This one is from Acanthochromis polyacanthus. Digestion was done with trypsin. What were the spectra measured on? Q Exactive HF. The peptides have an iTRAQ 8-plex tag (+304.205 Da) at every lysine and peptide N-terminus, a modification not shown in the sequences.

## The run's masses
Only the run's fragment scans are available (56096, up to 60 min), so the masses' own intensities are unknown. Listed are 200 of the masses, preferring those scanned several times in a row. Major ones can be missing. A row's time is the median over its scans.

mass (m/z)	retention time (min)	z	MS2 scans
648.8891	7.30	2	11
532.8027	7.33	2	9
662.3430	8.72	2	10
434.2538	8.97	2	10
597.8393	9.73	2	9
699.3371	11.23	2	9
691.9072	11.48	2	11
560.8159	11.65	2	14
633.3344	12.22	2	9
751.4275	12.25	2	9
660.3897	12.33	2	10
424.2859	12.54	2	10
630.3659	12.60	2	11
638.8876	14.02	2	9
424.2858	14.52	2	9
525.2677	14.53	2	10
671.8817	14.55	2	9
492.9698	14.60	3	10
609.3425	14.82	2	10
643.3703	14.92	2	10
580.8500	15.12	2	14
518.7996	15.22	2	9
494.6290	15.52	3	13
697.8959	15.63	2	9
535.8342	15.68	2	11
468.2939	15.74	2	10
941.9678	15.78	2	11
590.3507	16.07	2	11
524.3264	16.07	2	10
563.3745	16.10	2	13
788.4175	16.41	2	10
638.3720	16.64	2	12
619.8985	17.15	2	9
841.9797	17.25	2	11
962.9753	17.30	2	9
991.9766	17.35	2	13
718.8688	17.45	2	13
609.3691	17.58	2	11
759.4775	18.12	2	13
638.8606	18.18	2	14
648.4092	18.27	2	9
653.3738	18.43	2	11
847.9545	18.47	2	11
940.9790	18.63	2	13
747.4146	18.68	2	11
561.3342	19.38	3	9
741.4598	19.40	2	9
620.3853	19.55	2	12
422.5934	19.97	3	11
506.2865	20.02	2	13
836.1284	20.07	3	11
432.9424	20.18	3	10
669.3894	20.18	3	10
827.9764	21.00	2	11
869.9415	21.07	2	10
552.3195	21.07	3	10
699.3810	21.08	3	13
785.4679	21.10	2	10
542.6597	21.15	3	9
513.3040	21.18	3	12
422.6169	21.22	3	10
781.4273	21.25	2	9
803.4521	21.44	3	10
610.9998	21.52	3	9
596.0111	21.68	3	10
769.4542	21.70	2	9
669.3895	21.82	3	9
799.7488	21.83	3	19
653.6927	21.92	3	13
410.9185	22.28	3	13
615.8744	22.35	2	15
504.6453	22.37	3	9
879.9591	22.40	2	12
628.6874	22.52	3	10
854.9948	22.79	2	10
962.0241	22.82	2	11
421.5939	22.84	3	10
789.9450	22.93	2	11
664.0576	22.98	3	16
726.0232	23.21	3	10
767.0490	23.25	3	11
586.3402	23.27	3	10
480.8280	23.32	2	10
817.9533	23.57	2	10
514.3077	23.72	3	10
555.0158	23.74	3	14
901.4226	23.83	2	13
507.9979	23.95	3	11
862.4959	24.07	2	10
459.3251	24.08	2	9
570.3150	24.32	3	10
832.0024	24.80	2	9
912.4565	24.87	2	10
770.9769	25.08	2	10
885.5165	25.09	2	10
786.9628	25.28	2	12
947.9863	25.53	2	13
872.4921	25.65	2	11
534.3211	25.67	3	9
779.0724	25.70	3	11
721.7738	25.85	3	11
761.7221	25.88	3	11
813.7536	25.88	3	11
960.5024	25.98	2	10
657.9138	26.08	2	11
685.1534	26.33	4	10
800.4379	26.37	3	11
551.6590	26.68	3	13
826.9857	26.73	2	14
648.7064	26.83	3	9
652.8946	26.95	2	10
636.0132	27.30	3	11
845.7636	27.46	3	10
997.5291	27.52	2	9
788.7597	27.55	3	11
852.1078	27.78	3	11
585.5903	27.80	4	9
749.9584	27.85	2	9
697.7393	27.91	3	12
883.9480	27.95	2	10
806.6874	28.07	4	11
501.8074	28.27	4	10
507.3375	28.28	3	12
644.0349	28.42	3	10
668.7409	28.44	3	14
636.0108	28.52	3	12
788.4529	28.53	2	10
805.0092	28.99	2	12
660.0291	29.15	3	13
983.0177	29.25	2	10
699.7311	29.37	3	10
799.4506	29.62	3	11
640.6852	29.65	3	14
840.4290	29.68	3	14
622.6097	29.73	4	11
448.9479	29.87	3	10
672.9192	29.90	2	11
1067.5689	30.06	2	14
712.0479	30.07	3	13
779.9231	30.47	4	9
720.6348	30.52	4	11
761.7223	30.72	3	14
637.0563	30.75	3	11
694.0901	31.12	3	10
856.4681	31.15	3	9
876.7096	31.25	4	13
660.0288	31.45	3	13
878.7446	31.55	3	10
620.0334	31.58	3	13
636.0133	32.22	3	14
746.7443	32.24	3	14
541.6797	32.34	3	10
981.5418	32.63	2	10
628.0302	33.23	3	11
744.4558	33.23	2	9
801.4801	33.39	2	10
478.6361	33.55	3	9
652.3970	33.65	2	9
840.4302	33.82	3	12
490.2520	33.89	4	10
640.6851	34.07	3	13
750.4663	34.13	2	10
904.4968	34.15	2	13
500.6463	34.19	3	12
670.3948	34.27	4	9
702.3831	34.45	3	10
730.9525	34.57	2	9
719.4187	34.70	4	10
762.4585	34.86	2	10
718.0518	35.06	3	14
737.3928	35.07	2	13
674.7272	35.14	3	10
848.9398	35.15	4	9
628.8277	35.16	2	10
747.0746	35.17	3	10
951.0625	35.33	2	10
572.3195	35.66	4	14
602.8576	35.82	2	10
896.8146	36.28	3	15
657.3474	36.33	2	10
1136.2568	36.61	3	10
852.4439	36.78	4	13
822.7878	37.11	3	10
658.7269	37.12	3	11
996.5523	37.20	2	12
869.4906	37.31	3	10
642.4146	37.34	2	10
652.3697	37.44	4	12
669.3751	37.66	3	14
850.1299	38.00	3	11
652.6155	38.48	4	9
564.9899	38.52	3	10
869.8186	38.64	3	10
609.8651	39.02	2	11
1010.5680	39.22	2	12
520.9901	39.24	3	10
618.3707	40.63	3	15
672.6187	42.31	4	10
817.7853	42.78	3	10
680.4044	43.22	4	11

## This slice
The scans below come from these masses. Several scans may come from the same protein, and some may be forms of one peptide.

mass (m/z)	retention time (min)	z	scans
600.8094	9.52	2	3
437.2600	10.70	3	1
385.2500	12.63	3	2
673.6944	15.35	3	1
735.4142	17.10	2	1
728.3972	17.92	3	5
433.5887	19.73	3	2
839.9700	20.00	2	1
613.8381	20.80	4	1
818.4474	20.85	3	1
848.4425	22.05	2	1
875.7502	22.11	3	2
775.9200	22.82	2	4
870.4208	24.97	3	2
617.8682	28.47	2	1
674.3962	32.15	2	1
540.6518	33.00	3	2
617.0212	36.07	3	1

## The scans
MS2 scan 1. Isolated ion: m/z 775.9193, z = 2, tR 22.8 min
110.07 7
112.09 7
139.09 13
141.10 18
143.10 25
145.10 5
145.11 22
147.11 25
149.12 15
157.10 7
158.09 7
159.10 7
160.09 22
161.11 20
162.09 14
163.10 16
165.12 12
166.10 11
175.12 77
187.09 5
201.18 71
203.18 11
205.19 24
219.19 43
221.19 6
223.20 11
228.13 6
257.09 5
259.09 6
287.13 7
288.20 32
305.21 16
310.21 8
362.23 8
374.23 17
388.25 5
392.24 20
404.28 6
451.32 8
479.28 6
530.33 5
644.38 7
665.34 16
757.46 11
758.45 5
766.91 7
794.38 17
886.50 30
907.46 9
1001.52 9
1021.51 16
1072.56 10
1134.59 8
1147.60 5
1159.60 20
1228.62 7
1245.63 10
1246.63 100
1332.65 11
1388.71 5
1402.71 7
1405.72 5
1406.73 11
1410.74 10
Ranking:
1) SSADEINLIER: confident, 99%
Source protein: Dmx-like 2 (A0A3Q1G2Q7)
Peak annotations:
  112.09 imm(R-NH3)
  158.09 y1-NH3
  175.12 y1
  287.13 y2-NH3
  305.21 tag ion
  392.24 b1
  479.28 b2
  530.33 y4
  644.38 y5
  665.34 b4
  757.46 y6
  766.91 p-H2O++
  794.38 b5
  886.50 y7
  907.46 b6
  1001.52 y8
  1021.51 b7
  1072.56 y9
  1134.59 b8
  1159.60 y10

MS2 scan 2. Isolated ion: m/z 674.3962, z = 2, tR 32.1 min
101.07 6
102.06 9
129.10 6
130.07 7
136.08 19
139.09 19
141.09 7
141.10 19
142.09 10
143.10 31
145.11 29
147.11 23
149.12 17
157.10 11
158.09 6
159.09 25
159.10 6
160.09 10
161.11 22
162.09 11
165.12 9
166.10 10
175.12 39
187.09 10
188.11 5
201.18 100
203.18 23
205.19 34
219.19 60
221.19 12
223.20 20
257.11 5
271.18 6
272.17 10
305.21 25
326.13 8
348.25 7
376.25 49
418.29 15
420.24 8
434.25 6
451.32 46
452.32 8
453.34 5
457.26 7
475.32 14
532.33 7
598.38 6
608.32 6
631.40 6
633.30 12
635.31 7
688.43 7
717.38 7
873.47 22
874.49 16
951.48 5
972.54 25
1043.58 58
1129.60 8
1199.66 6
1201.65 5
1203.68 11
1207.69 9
Ranking:
1) AVGVGWWIR: confident, 99%
Source protein: Dmx-like 2 (A0A3Q1G2Q7)
Peak annotations:
  158.09 y1-NH3
  159.09 imm(W)
  175.12 y1
  271.18 y2-NH3
  305.21 tag ion
  348.25 a1
  376.25 b1
  457.26 y3-NH3
  475.32 b2
  532.33 b3
  631.40 b4
  688.43 b5
  717.38 y5
  873.47 y7
  874.49 b6
  972.54 y8

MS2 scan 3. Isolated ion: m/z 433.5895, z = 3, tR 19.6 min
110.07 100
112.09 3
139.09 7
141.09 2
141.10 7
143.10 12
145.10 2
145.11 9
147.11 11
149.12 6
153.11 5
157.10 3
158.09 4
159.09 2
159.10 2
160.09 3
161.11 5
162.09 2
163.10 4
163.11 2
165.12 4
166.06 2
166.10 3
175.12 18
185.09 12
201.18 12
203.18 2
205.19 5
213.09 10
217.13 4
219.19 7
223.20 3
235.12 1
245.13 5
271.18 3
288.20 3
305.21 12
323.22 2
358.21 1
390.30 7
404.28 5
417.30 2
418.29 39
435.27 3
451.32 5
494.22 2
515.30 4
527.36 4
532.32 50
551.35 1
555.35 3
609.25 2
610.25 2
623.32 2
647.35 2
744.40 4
Ranking:
1) LHPDPFLR: confident, 99%
Source protein: Dmx-like 2 (A0A3Q1G2Q7)
Peak annotations:
  110.07 imm(H)
  112.09 imm(R-NH3)
  158.09 y1-NH3
  175.12 y1
  185.09 internal PD-CO
  213.09 internal PD
  217.13 internal PF-CO
  235.12 internal HP
  245.13 internal PF
  271.18 y2-NH3
  288.20 y2
  305.21 tag ion
  358.21 internal PFL
  390.30 a1
  418.29 b1
  435.27 y3
  515.30 y4-NH3
  527.36 a2
  532.32 y4
  555.35 b2
  647.35 y5
  744.40 y6

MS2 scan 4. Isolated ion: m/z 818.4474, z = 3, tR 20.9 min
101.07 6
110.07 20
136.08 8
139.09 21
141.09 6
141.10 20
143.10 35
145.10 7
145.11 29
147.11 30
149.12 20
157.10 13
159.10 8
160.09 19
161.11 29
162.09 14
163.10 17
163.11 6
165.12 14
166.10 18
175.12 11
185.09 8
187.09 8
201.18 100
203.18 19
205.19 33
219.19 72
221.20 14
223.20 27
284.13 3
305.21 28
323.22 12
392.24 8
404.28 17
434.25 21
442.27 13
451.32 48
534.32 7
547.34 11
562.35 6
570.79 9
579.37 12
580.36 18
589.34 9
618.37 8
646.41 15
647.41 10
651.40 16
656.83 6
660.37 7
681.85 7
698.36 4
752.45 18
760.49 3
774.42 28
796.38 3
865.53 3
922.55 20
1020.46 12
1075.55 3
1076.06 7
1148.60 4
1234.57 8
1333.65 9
Ranking:
1) HFANPEGTATTVGLTAEK with an M+1 precursor: confident, 99%
Source protein: Dmx-like 2 (A0A3Q1G2Q7)
Peak annotations:
  110.07 imm(H)
  284.13 internal PEG
  305.21 tag ion
  442.27 b1
  451.32 y1
  562.35 y2-H2O
  570.79 b8-H2O++
  580.36 y2
  589.34 b2
  651.40 y3
  656.83 b10-H2O++
  660.37 b3
  752.45 y4
  774.42 b4
  865.53 y5
  922.55 y6

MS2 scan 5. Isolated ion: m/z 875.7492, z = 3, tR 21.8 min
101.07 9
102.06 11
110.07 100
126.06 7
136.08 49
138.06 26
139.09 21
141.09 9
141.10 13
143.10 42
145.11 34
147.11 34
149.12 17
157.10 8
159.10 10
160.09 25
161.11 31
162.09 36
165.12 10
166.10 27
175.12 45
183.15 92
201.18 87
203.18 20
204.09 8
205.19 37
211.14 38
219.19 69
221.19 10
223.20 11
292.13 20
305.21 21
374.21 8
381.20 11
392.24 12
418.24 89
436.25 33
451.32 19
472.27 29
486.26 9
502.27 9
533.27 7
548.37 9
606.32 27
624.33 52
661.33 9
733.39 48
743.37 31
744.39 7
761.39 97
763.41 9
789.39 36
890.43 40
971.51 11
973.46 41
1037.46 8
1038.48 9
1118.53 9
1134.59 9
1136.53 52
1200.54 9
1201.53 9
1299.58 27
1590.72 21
Ranking:
1) MTSHPIYQYYM[+15.9949]TGAQDGSVR: confident, 99%
Source protein: Dmx-like 2 (A0A3Q1G2Q7)
Peak annotations:
  101.07 imm(Q)
  110.07 imm(H)
  136.08 imm(Y)
  175.12 y1
  305.21 tag ion
  374.21 internal PIY
  381.20 b4++
  418.24 y4
  436.25 b1
  486.26 b6++
  502.27 internal PIYQ
  533.27 y5
  606.32 b3-H2O
  624.33 b3
  661.33 y6
  743.37 b4-H2O
  761.39 b4
  789.39 y8
  890.43 y9
  973.46 y10-CH4SO
  1037.46 y10
  1038.48 b15-NH3++
  1134.59 b7
  1136.53 y11-CH4SO
  1200.54 y11
  1590.72 y14-CH4SO

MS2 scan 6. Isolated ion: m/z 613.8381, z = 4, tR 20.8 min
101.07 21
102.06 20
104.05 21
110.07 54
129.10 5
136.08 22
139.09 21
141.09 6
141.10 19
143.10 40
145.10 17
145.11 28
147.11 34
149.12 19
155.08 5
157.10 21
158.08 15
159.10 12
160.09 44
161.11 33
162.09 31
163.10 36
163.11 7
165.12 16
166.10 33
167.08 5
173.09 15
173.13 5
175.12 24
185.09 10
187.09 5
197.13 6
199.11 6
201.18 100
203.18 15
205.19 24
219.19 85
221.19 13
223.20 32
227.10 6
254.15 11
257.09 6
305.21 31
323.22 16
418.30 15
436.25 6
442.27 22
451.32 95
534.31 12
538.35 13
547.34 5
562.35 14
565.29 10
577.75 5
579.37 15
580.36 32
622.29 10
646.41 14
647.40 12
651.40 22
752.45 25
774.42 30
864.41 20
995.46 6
Ranking:
1) HFANPEGTATTVGLTAEK: fairly confident, 90%
Source protein: Dmx-like 2 (A0A3Q1G2Q7)
Peak annotations:
  102.06 imm(E)
  110.07 imm(H)
  305.21 tag ion
  442.27 b1
  451.32 y1
  562.35 y2-H2O
  580.36 y2
  651.40 y3
  752.45 y4
  774.42 b4

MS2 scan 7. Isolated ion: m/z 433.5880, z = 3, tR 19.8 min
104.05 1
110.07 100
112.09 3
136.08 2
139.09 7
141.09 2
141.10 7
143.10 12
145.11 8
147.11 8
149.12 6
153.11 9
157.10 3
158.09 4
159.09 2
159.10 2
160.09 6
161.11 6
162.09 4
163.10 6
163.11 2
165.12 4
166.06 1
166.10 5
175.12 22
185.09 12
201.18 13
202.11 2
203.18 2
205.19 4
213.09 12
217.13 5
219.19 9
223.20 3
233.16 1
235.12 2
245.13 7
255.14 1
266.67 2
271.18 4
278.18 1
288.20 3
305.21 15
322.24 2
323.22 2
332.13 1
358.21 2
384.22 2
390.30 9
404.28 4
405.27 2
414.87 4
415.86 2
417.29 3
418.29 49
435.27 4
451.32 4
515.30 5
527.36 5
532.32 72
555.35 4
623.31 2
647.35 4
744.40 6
Same precursor as scan 3 and at about the same time. Recurring here: that scan's b1, b2, y1, y2, y3, y4, y5 and y6.
Ranking:
1) LHPDPFLR: confident, 99%
Source protein: Dmx-like 2 (A0A3Q1G2Q7)
Peak annotations:
  110.07 imm(H)
  112.09 imm(R-NH3)
  158.09 y1-NH3
  175.12 y1
  185.09 internal PD-CO
  213.09 internal PD
  217.13 internal PF-CO
  235.12 internal HP
  245.13 internal PF
  266.67 y4++
  271.18 y2-NH3
  278.18 b2++
  288.20 y2
  358.21 internal PFL
  384.22 b4++
  390.30 a1
  418.29 b1
  435.27 y3
  515.30 y4-NH3
  527.36 a2
  532.32 y4
  555.35 b2
  647.35 y5
  744.40 y6

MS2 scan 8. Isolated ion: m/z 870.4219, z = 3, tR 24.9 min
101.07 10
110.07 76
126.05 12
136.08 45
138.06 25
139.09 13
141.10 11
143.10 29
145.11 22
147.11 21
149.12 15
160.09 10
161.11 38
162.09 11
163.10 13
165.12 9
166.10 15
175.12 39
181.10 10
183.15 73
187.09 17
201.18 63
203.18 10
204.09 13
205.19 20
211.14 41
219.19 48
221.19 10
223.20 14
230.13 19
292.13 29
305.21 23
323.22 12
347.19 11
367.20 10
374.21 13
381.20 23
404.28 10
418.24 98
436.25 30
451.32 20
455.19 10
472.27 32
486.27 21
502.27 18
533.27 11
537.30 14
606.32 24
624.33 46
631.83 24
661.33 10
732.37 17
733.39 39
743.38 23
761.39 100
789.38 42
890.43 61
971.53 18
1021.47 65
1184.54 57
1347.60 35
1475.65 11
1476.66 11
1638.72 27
Against scan 5, the neutral mass is about 15.98 Da lighter. Recurring here: that scan's b4++, b6++, y1, y4, y5, y6, y8 and y9. Moved by the same mass: that scan's y10 to 1021.47, y11 to 1184.54.
Ranking:
1) MTSHPIYQYYMTGAQDGSVR: confident, 99%
Source protein: Dmx-like 2 (A0A3Q1G2Q7)
Peak annotations:
  101.07 imm(Q)
  110.07 imm(H)
  136.08 imm(Y)
  175.12 y1
  183.15 internal PI-CO
  211.14 internal PI
  292.13 internal YQ
  305.21 tag ion
  374.21 internal PIY
  381.20 b4++
  418.24 y4
  436.25 b1
  455.19 internal YQY
  486.27 b6++
  502.27 internal PIYQ
  533.27 y5
  537.30 b2
  606.32 b3-H2O
  624.33 b3
  631.83 b8++
  661.33 y6
  732.37 y7
  743.38 b4-H2O
  761.39 b4
  789.38 y8
  890.43 y9
  971.53 b6
  1021.47 y10
  1184.54 y11
  1347.60 y12
  1475.65 y13
  1476.66 y13 13C
  1638.72 y14

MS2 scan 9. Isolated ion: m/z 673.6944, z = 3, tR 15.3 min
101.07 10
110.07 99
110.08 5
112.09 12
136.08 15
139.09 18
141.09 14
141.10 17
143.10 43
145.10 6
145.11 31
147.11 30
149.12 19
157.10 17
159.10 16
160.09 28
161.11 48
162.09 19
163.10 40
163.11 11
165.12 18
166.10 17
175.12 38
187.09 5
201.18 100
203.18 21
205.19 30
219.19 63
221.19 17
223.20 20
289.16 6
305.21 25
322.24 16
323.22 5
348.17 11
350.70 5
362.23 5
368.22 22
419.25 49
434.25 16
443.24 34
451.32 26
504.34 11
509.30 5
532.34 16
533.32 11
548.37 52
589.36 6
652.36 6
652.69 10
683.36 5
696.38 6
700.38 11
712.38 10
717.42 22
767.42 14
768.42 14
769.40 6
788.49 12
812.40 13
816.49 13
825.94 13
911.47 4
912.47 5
Ranking:
1) NIGAGVM[+15.9949]QVETRPGNR: confident, 99%
Source protein: Dmx-like 2 (A0A3Q1G2Q7)
Peak annotations:
  101.07 imm(Q)
  112.09 imm(R-NH3)
  175.12 y1
  289.16 y2
  350.70 y6++
  419.25 b1
  443.24 y4
  504.34 a2
  532.34 b2
  589.36 b3
  652.36 p-CH4SO+++
  652.69 p-CH4SO+++ 13C
  683.36 y6-NH3
  700.38 y6
  717.42 b5
  788.49 a6
  812.40 y7-NH3
  816.49 b6
  911.47 y8-NH3

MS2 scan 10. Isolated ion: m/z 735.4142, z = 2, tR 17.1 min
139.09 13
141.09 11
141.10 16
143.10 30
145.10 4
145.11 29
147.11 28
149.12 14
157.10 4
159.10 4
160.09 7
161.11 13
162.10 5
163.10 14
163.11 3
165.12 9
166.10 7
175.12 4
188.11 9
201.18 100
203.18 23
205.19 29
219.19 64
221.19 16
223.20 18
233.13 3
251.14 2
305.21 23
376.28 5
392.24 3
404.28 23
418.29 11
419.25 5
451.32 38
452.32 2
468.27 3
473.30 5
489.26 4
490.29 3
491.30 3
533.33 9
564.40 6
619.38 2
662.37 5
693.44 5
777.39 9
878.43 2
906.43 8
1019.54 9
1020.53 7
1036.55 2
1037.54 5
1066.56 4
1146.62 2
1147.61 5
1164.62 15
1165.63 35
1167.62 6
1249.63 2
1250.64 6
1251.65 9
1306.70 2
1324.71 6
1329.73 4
Ranking:
1) VEEDELK: fairly confident, 90%
Source protein: Dmx-like 2 (A0A3Q1G2Q7)
Peak annotations:
  305.21 tag ion
  376.28 a1
  404.28 b1
  451.32 y1
  533.33 b2
  564.40 y2
  662.37 b3
  693.44 y3
  777.39 b4
  878.43 a5
  906.43 b5
  1066.56 y6

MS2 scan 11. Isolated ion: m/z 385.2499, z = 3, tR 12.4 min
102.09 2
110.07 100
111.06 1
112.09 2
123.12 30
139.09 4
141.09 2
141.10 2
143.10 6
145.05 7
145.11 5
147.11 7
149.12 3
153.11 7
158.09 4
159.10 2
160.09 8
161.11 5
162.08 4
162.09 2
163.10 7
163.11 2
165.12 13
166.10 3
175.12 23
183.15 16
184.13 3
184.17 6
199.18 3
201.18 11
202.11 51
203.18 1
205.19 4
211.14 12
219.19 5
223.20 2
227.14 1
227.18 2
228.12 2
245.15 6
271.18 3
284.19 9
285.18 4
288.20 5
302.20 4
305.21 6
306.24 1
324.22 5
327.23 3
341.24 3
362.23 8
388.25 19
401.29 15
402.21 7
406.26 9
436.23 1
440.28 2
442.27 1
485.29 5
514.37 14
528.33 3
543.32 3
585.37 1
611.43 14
Ranking:
1) THPLIIR: confident, 98%
Source protein: Dmx-like 2 (A0A3Q1G2Q7)
Peak annotations:
  110.07 imm(H)
  112.09 imm(R-NH3)
  158.09 y1-NH3
  175.12 y1
  271.18 y2-NH3
  288.20 y2
  401.29 y3
  406.26 b1
  514.37 y4
  543.32 b2
  611.43 y5

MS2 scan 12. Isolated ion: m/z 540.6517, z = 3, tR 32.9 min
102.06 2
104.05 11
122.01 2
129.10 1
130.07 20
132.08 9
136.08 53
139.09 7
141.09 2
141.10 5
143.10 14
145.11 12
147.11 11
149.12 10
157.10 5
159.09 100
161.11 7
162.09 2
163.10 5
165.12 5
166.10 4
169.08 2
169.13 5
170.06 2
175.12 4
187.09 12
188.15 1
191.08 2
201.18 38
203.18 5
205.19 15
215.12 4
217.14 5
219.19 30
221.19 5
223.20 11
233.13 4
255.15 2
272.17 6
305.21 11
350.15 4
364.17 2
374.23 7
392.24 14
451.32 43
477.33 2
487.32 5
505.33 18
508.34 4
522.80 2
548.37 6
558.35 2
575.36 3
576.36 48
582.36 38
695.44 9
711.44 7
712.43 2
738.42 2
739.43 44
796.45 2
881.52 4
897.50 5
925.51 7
Ranking:
1) SIAYWIMK: confident, 99%
Source protein: Dmx-like 2 (A0A3Q1G2Q7)
Peak annotations:
  104.05 imm(M)
  136.08 imm(Y)
  159.09 imm(W)
  305.21 tag ion
  350.15 internal YW
  392.24 b1
  451.32 y1
  477.33 a2
  487.32 b2-H2O
  505.33 b2
  522.80 y5++
  548.37 a3
  558.35 b3-H2O
  576.36 b3
  582.36 y2
  695.44 y3
  711.44 a4
  739.43 b4
  881.52 y4
  925.51 b5

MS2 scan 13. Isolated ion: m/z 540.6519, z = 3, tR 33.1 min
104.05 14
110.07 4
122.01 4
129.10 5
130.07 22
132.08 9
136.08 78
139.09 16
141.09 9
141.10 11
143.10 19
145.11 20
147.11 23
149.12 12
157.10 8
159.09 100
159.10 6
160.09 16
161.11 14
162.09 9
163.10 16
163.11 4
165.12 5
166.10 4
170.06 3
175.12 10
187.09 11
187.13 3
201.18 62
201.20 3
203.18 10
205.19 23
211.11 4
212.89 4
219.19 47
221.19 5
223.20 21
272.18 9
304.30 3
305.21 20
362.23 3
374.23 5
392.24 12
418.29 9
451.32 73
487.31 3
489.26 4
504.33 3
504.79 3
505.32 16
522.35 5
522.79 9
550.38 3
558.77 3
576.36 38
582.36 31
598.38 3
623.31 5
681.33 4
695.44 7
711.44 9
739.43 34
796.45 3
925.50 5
The same precursor as scan 12 and at about the same time. Shared peaks include that scan's b2, b3, b4, b5, y1, y2, y3 and y5++.
Ranking:
1) SIAYWIMK: confident, 99%
Source protein: Dmx-like 2 (A0A3Q1G2Q7)
Peak annotations:
  104.05 imm(M)
  136.08 imm(Y)
  159.09 imm(W)
  392.24 b1
  451.32 y1
  487.31 b2-H2O
  505.32 b2
  522.79 y5++
  576.36 b3
  582.36 y2
  695.44 y3
  739.43 b4
  925.50 b5

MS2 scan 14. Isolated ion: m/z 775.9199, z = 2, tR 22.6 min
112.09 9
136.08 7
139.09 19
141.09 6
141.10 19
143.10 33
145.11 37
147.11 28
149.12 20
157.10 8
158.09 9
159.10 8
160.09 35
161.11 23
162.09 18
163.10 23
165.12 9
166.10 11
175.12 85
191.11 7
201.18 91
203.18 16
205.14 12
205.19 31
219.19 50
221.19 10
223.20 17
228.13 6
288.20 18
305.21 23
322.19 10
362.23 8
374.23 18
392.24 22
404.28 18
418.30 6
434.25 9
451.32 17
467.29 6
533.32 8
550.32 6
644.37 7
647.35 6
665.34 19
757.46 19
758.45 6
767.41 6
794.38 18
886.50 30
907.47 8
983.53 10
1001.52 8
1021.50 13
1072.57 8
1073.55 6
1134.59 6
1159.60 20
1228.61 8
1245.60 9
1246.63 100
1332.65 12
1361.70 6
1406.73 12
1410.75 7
Same precursor as scan 1 and at about the same time. The peaks in common include scan 1's b8, y1, y5, y6, y7, y8, y9 and y10.
Ranking:
1) SSADEINLIER: confident, 99%
Source protein: Dmx-like 2 (A0A3Q1G2Q7)
Peak annotations:
  112.09 imm(R-NH3)
  158.09 y1-NH3
  175.12 y1
  305.21 tag ion
  392.24 b1
  550.32 b3
  644.37 y5
  665.34 b4
  757.46 y6
  767.41 p-NH3++
  794.38 b5
  886.50 y7
  907.47 b6
  983.53 y8-H2O
  1001.52 y8
  1021.50 b7
  1072.57 y9
  1134.59 b8
  1159.60 y10

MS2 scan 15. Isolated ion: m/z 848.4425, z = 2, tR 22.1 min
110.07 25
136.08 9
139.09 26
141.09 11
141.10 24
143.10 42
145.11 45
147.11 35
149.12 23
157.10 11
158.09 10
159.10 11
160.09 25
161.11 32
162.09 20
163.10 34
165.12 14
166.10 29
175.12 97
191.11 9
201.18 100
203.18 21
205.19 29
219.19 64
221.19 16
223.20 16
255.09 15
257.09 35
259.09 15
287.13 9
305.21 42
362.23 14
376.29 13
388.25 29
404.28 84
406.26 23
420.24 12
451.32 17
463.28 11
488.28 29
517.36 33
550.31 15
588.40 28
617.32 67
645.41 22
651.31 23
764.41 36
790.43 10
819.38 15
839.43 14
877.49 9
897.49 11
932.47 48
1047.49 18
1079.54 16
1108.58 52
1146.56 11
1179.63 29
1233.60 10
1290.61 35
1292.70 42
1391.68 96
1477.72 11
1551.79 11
Ranking:
1) TGSVDISDEALER: fairly confident, 90%
Source protein: Dmx-like 2 (A0A3Q1G2Q7)
Peak annotations:
  158.09 y1-NH3
  175.12 y1
  287.13 y2-NH3
  305.21 tag ion
  406.26 b1
  463.28 b2
  488.28 y4
  550.31 b3
  617.32 y5
  764.41 b5
  819.38 y7
  839.43 p-H2O++
  877.49 b6
  932.47 y8
  1047.49 y9
  1079.54 b8
  1146.56 y10
  1233.60 y11
  1290.61 y12

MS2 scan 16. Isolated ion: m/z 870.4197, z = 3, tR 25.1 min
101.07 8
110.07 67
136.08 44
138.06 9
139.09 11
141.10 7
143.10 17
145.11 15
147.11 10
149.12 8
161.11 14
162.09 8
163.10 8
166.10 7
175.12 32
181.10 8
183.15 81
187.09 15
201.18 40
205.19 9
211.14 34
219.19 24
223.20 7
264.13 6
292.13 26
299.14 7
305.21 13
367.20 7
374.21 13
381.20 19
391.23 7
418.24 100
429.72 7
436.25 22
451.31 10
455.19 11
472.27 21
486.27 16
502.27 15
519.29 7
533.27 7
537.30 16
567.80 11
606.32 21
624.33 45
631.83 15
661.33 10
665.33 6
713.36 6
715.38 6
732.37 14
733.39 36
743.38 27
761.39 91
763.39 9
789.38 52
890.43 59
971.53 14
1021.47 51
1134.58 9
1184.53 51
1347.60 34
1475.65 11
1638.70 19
The same precursor as scan 8 and at about the same time. Shared peaks include scan 8's y7, y8, y9, y10, y11, y12, y13 and y14.
Ranking:
1) MTSHPIYQYYMTGAQDGSVR: confident, 99%
Source protein: Dmx-like 2 (A0A3Q1G2Q7)
Peak annotations:
  101.07 imm(Q)
  110.07 imm(H)
  136.08 imm(Y)
  175.12 y1
  183.15 internal PI-CO
  211.14 internal PI
  264.13 internal YQ-CO
  292.13 internal YQ
  305.21 tag ion
  374.21 internal PIY
  381.20 b4++
  418.24 y4
  429.72 b5++
  436.25 b1
  455.19 internal YQY
  486.27 b6++
  502.27 internal PIYQ
  519.29 b2-H2O
  533.27 y5
  537.30 b2
  567.80 b7++
  606.32 b3-H2O
  624.33 b3
  631.83 b8++
  661.33 y6
  665.33 internal PIYQY
  713.36 b9++
  732.37 y7
  733.39 a4
  743.38 b4-H2O
  761.39 b4
  789.38 y8
  890.43 y9
  971.53 b6
  1021.47 y10
  1134.58 b7
  1184.53 y11
  1347.60 y12
  1475.65 y13
  1638.70 y14

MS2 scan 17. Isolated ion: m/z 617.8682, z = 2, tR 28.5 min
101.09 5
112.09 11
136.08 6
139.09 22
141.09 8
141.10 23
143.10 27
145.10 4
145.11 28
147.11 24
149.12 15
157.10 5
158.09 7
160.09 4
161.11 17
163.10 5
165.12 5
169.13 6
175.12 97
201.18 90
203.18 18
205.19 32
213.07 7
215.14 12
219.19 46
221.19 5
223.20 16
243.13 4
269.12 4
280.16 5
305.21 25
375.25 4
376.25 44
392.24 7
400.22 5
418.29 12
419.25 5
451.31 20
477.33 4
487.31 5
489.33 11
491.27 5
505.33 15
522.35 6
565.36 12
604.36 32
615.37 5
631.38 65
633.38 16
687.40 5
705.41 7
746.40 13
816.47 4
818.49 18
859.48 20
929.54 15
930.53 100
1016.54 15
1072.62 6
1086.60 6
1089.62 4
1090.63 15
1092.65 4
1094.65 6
Ranking:
1) ALDTLLER: confident, 99%
Source protein: Dmx-like 2 (A0A3Q1G2Q7)
Peak annotations:
  112.09 imm(R-NH3)
  158.09 y1-NH3
  175.12 y1
  305.21 tag ion
  376.25 b1
  400.22 y3-NH3
  489.33 b2
  604.36 b3
  631.38 y5
  687.40 b4-H2O
  705.41 b4
  746.40 y6
  818.49 b5
  859.48 y7

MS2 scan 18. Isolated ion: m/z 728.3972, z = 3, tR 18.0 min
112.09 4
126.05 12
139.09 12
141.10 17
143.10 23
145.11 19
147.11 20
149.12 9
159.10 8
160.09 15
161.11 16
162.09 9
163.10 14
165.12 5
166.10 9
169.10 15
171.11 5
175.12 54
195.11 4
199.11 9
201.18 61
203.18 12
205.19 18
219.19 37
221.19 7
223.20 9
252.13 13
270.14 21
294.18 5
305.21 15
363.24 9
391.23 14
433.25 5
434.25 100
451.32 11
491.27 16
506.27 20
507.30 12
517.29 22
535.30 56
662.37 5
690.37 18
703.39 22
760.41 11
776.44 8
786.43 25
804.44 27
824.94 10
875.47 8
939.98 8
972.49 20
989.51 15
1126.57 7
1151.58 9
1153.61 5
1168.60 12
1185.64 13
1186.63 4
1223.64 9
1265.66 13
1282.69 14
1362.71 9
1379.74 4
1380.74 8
Ranking:
1) ETPATPPPVPTERPAYR: confident, 99%
Source protein: Dmx-like 2 (A0A3Q1G2Q7)
Peak annotations:
  112.09 imm(R-NH3)
  141.10 internal PA-CO
  169.10 internal PA
  171.11 internal TP-CO
  175.12 y1
  195.11 internal PP
  199.11 internal TP
  252.13 internal TPA-H2O
  270.14 internal TPA
  294.18 internal PPV
  391.23 internal PPPV
  434.25 b1
  506.27 y4
  517.29 b2-H2O
  535.30 b2
  662.37 y5
  690.37 y12++
  703.39 b4
  776.44 a5
  786.43 b5-H2O
  804.44 b5
  824.94 y15++
  875.47 y16++
  972.49 y8-NH3
  989.51 y8
  1168.60 y10-NH3
  1185.64 y10
  1265.66 y11-NH3
  1282.69 y11
  1362.71 y12-NH3
  1379.74 y12

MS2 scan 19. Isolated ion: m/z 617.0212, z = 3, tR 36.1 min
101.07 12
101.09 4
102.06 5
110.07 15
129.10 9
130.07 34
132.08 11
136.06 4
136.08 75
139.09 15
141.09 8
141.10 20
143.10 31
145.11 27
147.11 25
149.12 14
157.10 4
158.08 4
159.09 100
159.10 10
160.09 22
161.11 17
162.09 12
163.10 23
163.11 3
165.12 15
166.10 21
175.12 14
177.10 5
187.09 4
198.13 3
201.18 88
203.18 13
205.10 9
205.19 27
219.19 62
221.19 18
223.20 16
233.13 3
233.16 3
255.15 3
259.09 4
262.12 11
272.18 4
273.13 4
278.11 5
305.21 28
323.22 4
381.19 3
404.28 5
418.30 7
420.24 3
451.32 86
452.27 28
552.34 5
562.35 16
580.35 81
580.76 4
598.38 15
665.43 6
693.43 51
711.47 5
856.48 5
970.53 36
Ranking:
1) FQLYNWLEK: fairly confident, 95%
Source protein: Dmx-like 2 (A0A3Q1G2Q7)
Peak annotations:
  101.07 imm(Q)
  102.06 imm(E)
  136.08 imm(Y)
  159.09 imm(W)
  305.21 tag ion
  451.32 y1
  552.34 a2
  562.35 y2-H2O
  580.35 b2
  665.43 a3
  693.43 b3
  856.48 b4
  970.53 b5

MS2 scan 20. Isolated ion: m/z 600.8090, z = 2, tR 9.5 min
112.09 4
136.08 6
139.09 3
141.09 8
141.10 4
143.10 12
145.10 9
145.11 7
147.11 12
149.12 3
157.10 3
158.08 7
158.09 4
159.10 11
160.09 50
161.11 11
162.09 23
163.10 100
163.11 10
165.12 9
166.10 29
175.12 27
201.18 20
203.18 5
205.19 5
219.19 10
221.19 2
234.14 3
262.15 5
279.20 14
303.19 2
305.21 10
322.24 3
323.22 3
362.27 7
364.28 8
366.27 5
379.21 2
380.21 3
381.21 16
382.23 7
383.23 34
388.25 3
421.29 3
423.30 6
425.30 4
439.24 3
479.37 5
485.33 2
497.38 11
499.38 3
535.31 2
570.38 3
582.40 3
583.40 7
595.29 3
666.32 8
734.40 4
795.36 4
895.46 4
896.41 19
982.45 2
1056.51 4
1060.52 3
Ranking:
1) TEAGAYER: fairly confident, 90%
Source protein: Dmx-like 2 (A0A3Q1G2Q7)
Peak annotations:
  112.09 imm(R-NH3)
  136.08 imm(Y)
  158.09 y1-NH3
  175.12 y1
  535.31 b2
  666.32 y6
  734.40 b5
  795.36 y7

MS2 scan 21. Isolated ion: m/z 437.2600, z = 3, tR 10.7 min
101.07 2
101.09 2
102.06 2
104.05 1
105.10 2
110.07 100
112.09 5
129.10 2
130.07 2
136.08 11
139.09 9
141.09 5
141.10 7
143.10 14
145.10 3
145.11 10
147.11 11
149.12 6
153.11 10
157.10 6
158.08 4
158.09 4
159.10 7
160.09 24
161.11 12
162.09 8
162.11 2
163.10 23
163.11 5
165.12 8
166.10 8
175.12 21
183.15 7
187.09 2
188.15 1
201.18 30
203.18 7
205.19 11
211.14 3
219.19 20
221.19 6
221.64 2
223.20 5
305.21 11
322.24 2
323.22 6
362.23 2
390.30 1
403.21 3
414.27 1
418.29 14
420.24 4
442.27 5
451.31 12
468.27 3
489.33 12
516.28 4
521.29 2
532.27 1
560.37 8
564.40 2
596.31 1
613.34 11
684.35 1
Ranking:
1) LAAHPLNNR: confident, 99%
Source protein: Dmx-like 2 (A0A3Q1G2Q7)
Peak annotations:
  110.07 imm(H)
  112.09 imm(R-NH3)
  158.09 y1-NH3
  175.12 y1
  305.21 tag ion
  390.30 a1
  403.21 y3
  418.29 b1
  489.33 b2
  516.28 y4
  560.37 b3
  596.31 y5-NH3
  613.34 y5

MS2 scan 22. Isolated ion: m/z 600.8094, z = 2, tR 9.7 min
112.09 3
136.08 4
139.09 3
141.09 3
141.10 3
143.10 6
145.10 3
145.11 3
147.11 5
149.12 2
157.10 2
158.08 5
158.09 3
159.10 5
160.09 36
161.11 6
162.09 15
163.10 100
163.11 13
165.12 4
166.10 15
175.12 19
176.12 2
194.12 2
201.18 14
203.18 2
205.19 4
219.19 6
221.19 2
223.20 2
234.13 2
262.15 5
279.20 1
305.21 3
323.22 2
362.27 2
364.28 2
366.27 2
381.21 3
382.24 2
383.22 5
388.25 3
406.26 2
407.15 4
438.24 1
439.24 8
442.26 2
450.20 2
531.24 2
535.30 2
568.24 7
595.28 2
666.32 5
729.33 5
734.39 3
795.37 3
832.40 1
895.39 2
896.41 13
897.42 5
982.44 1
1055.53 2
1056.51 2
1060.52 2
Same precursor as scan 20 and at about the same time. Shared peaks include that scan's b2, b5, y1, y6 and y7.
Ranking:
1) TEAGAYER: fairly confident, 90%
Source protein: Dmx-like 2 (A0A3Q1G2Q7)
Peak annotations:
  112.09 imm(R-NH3)
  136.08 imm(Y)
  158.09 y1-NH3
  175.12 y1
  305.21 tag ion
  406.26 b1
  450.20 y3-NH3
  535.30 b2
  595.28 y5
  666.32 y6
  734.39 b5
  795.37 y7

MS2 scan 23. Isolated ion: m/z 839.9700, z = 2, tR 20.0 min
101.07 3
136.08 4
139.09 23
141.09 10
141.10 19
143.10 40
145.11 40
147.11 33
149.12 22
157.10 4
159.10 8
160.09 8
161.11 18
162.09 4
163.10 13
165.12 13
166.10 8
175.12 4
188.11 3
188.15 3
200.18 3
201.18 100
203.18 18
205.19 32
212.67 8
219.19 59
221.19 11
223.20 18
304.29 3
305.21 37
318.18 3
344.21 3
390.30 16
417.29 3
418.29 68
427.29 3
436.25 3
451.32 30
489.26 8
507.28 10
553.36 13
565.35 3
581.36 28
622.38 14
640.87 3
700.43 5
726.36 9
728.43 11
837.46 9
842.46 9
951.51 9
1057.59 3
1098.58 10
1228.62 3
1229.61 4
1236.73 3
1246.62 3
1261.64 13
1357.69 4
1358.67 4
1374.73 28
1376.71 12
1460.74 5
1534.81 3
Ranking:
1) LYFNSQGNK: confident, 99%
Source protein: Dmx-like 2 (A0A3Q1G2Q7)
Peak annotations:
  101.07 imm(Q)
  136.08 imm(Y)
  305.21 tag ion
  390.30 a1
  418.29 b1
  451.32 y1
  553.36 a2
  565.35 y2
  581.36 b2
  622.38 y3
  700.43 a3
  728.43 b3
  837.46 y5
  842.46 b4
  951.51 y6
  1098.58 y7
  1228.62 b8
  1261.64 y8

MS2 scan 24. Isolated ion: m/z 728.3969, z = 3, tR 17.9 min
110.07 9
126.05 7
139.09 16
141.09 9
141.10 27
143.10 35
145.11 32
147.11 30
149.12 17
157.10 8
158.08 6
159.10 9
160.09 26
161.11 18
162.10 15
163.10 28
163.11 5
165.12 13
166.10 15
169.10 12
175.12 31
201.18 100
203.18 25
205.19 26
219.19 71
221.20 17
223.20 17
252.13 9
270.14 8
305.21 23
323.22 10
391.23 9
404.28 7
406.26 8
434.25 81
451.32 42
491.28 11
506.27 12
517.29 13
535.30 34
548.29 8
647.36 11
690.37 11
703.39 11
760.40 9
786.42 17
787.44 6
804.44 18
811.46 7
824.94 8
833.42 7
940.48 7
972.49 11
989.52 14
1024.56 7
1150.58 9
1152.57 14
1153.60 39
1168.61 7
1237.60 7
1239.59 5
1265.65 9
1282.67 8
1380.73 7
The same precursor as scan 18 and at about the same time. Recurring here: that scan's b4, b5, y1, y4, y8, y11, y12++ and y15++.
Ranking:
1) ETPATPPPVPTERPAYR: confident, 99%
Source protein: Dmx-like 2 (A0A3Q1G2Q7)
Peak annotations:
  175.12 y1
  252.13 internal TPA-H2O
  270.14 internal TPA
  305.21 tag ion
  391.23 internal PPPV
  406.26 a1
  434.25 b1
  506.27 y4
  517.29 b2-H2O
  535.30 b2
  690.37 y12++
  703.39 b4
  786.42 b5-H2O
  804.44 b5
  824.94 y15++
  972.49 y8-NH3
  989.52 y8
  1168.61 y10-NH3
  1265.65 y11-NH3
  1282.67 y11

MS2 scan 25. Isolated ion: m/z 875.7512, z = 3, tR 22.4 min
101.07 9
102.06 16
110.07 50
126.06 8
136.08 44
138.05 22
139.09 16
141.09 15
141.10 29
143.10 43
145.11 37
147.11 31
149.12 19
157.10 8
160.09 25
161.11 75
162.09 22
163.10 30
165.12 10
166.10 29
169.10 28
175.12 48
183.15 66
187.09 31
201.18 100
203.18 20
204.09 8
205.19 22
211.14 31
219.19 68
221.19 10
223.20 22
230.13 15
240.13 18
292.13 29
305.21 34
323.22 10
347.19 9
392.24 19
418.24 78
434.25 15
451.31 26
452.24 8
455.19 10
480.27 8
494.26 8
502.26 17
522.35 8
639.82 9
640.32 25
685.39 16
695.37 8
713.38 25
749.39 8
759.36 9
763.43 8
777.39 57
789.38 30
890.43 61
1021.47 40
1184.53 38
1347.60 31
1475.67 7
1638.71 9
Same precursor as scan 5. A modification may sit on another residue here, which would move the fragments between the two sites. Recurring here: that scan's y1, y4, y8 and y9.
Ranking:
1) M[+15.9949]TSHPIYQYYMTGAQDGSVR: confident, 99%
Source protein: Dmx-like 2 (A0A3Q1G2Q7)
Peak annotations:
  101.07 imm(Q)
  110.07 imm(H)
  136.08 imm(Y)
  175.12 y1
  305.21 tag ion
  418.24 y4
  452.24 b1
  455.19 internal YQY
  494.26 b6++
  502.26 internal PIYQ
  639.82 b8++
  640.32 b3
  713.38 b4-CH4SO
  749.39 a4
  759.36 b4-H2O
  777.39 b4
  789.38 y8
  890.43 y9
  1021.47 y10
  1184.53 y11
  1347.60 y12
  1475.67 y13
  1638.71 y14

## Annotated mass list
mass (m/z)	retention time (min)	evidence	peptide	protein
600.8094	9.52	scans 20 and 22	TEAGAYER	Dmx-like 2 (A0A3Q1G2Q7)
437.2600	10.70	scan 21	LAAHPLNNR	Dmx-like 2 (A0A3Q1G2Q7)
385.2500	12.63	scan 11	THPLIIR	Dmx-like 2 (A0A3Q1G2Q7)
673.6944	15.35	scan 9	NIGAGVM[+15.9949]QVETRPGNR	Dmx-like 2 (A0A3Q1G2Q7)
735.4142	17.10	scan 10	VEEDELK	Dmx-like 2 (A0A3Q1G2Q7)
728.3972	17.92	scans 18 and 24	ETPATPPPVPTERPAYR	Dmx-like 2 (A0A3Q1G2Q7)
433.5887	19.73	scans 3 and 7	LHPDPFLR	Dmx-like 2 (A0A3Q1G2Q7)
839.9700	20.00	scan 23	LYFNSQGNK	Dmx-like 2 (A0A3Q1G2Q7)
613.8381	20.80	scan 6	HFANPEGTATTVGLTAEK	Dmx-like 2 (A0A3Q1G2Q7)
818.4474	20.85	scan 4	HFANPEGTATTVGLTAEK with an M+1 precursor	Dmx-like 2 (A0A3Q1G2Q7)
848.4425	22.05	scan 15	TGSVDISDEALER	Dmx-like 2 (A0A3Q1G2Q7)
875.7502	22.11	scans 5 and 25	M[+15.9949]TSHPIYQYYMTGAQDGSVR	Dmx-like 2 (A0A3Q1G2Q7)
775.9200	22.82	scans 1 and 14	SSADEINLIER	Dmx-like 2 (A0A3Q1G2Q7)
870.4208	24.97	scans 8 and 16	MTSHPIYQYYMTGAQDGSVR	Dmx-like 2 (A0A3Q1G2Q7)
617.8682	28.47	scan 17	ALDTLLER	Dmx-like 2 (A0A3Q1G2Q7)
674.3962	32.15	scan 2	AVGVGWWIR	Dmx-like 2 (A0A3Q1G2Q7)
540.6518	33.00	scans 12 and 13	SIAYWIMK	Dmx-like 2 (A0A3Q1G2Q7)
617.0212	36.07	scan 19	FQLYNWLEK	Dmx-like 2 (A0A3Q1G2Q7)

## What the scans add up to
- Scans 1, 2, 3, 4, 5, 6, 7, 8, 9, 10, 11, 12, 13, 14, 15, 16, 17, 18, 19, 20, 21, 22, 23, 24 and 25: 16 peptides of Dmx-like 2 (A0A3Q1G2Q7). These scans cover residues 1574-1582, 1733-1748, 1753-1760, 1789-1795, 1797-1825, 1916-1922, 2007-2015, 2044-2064, 2310-2318, 2372-2388, 2713-2732, 2756-2764 and 2936-2951 of its 2980 residues.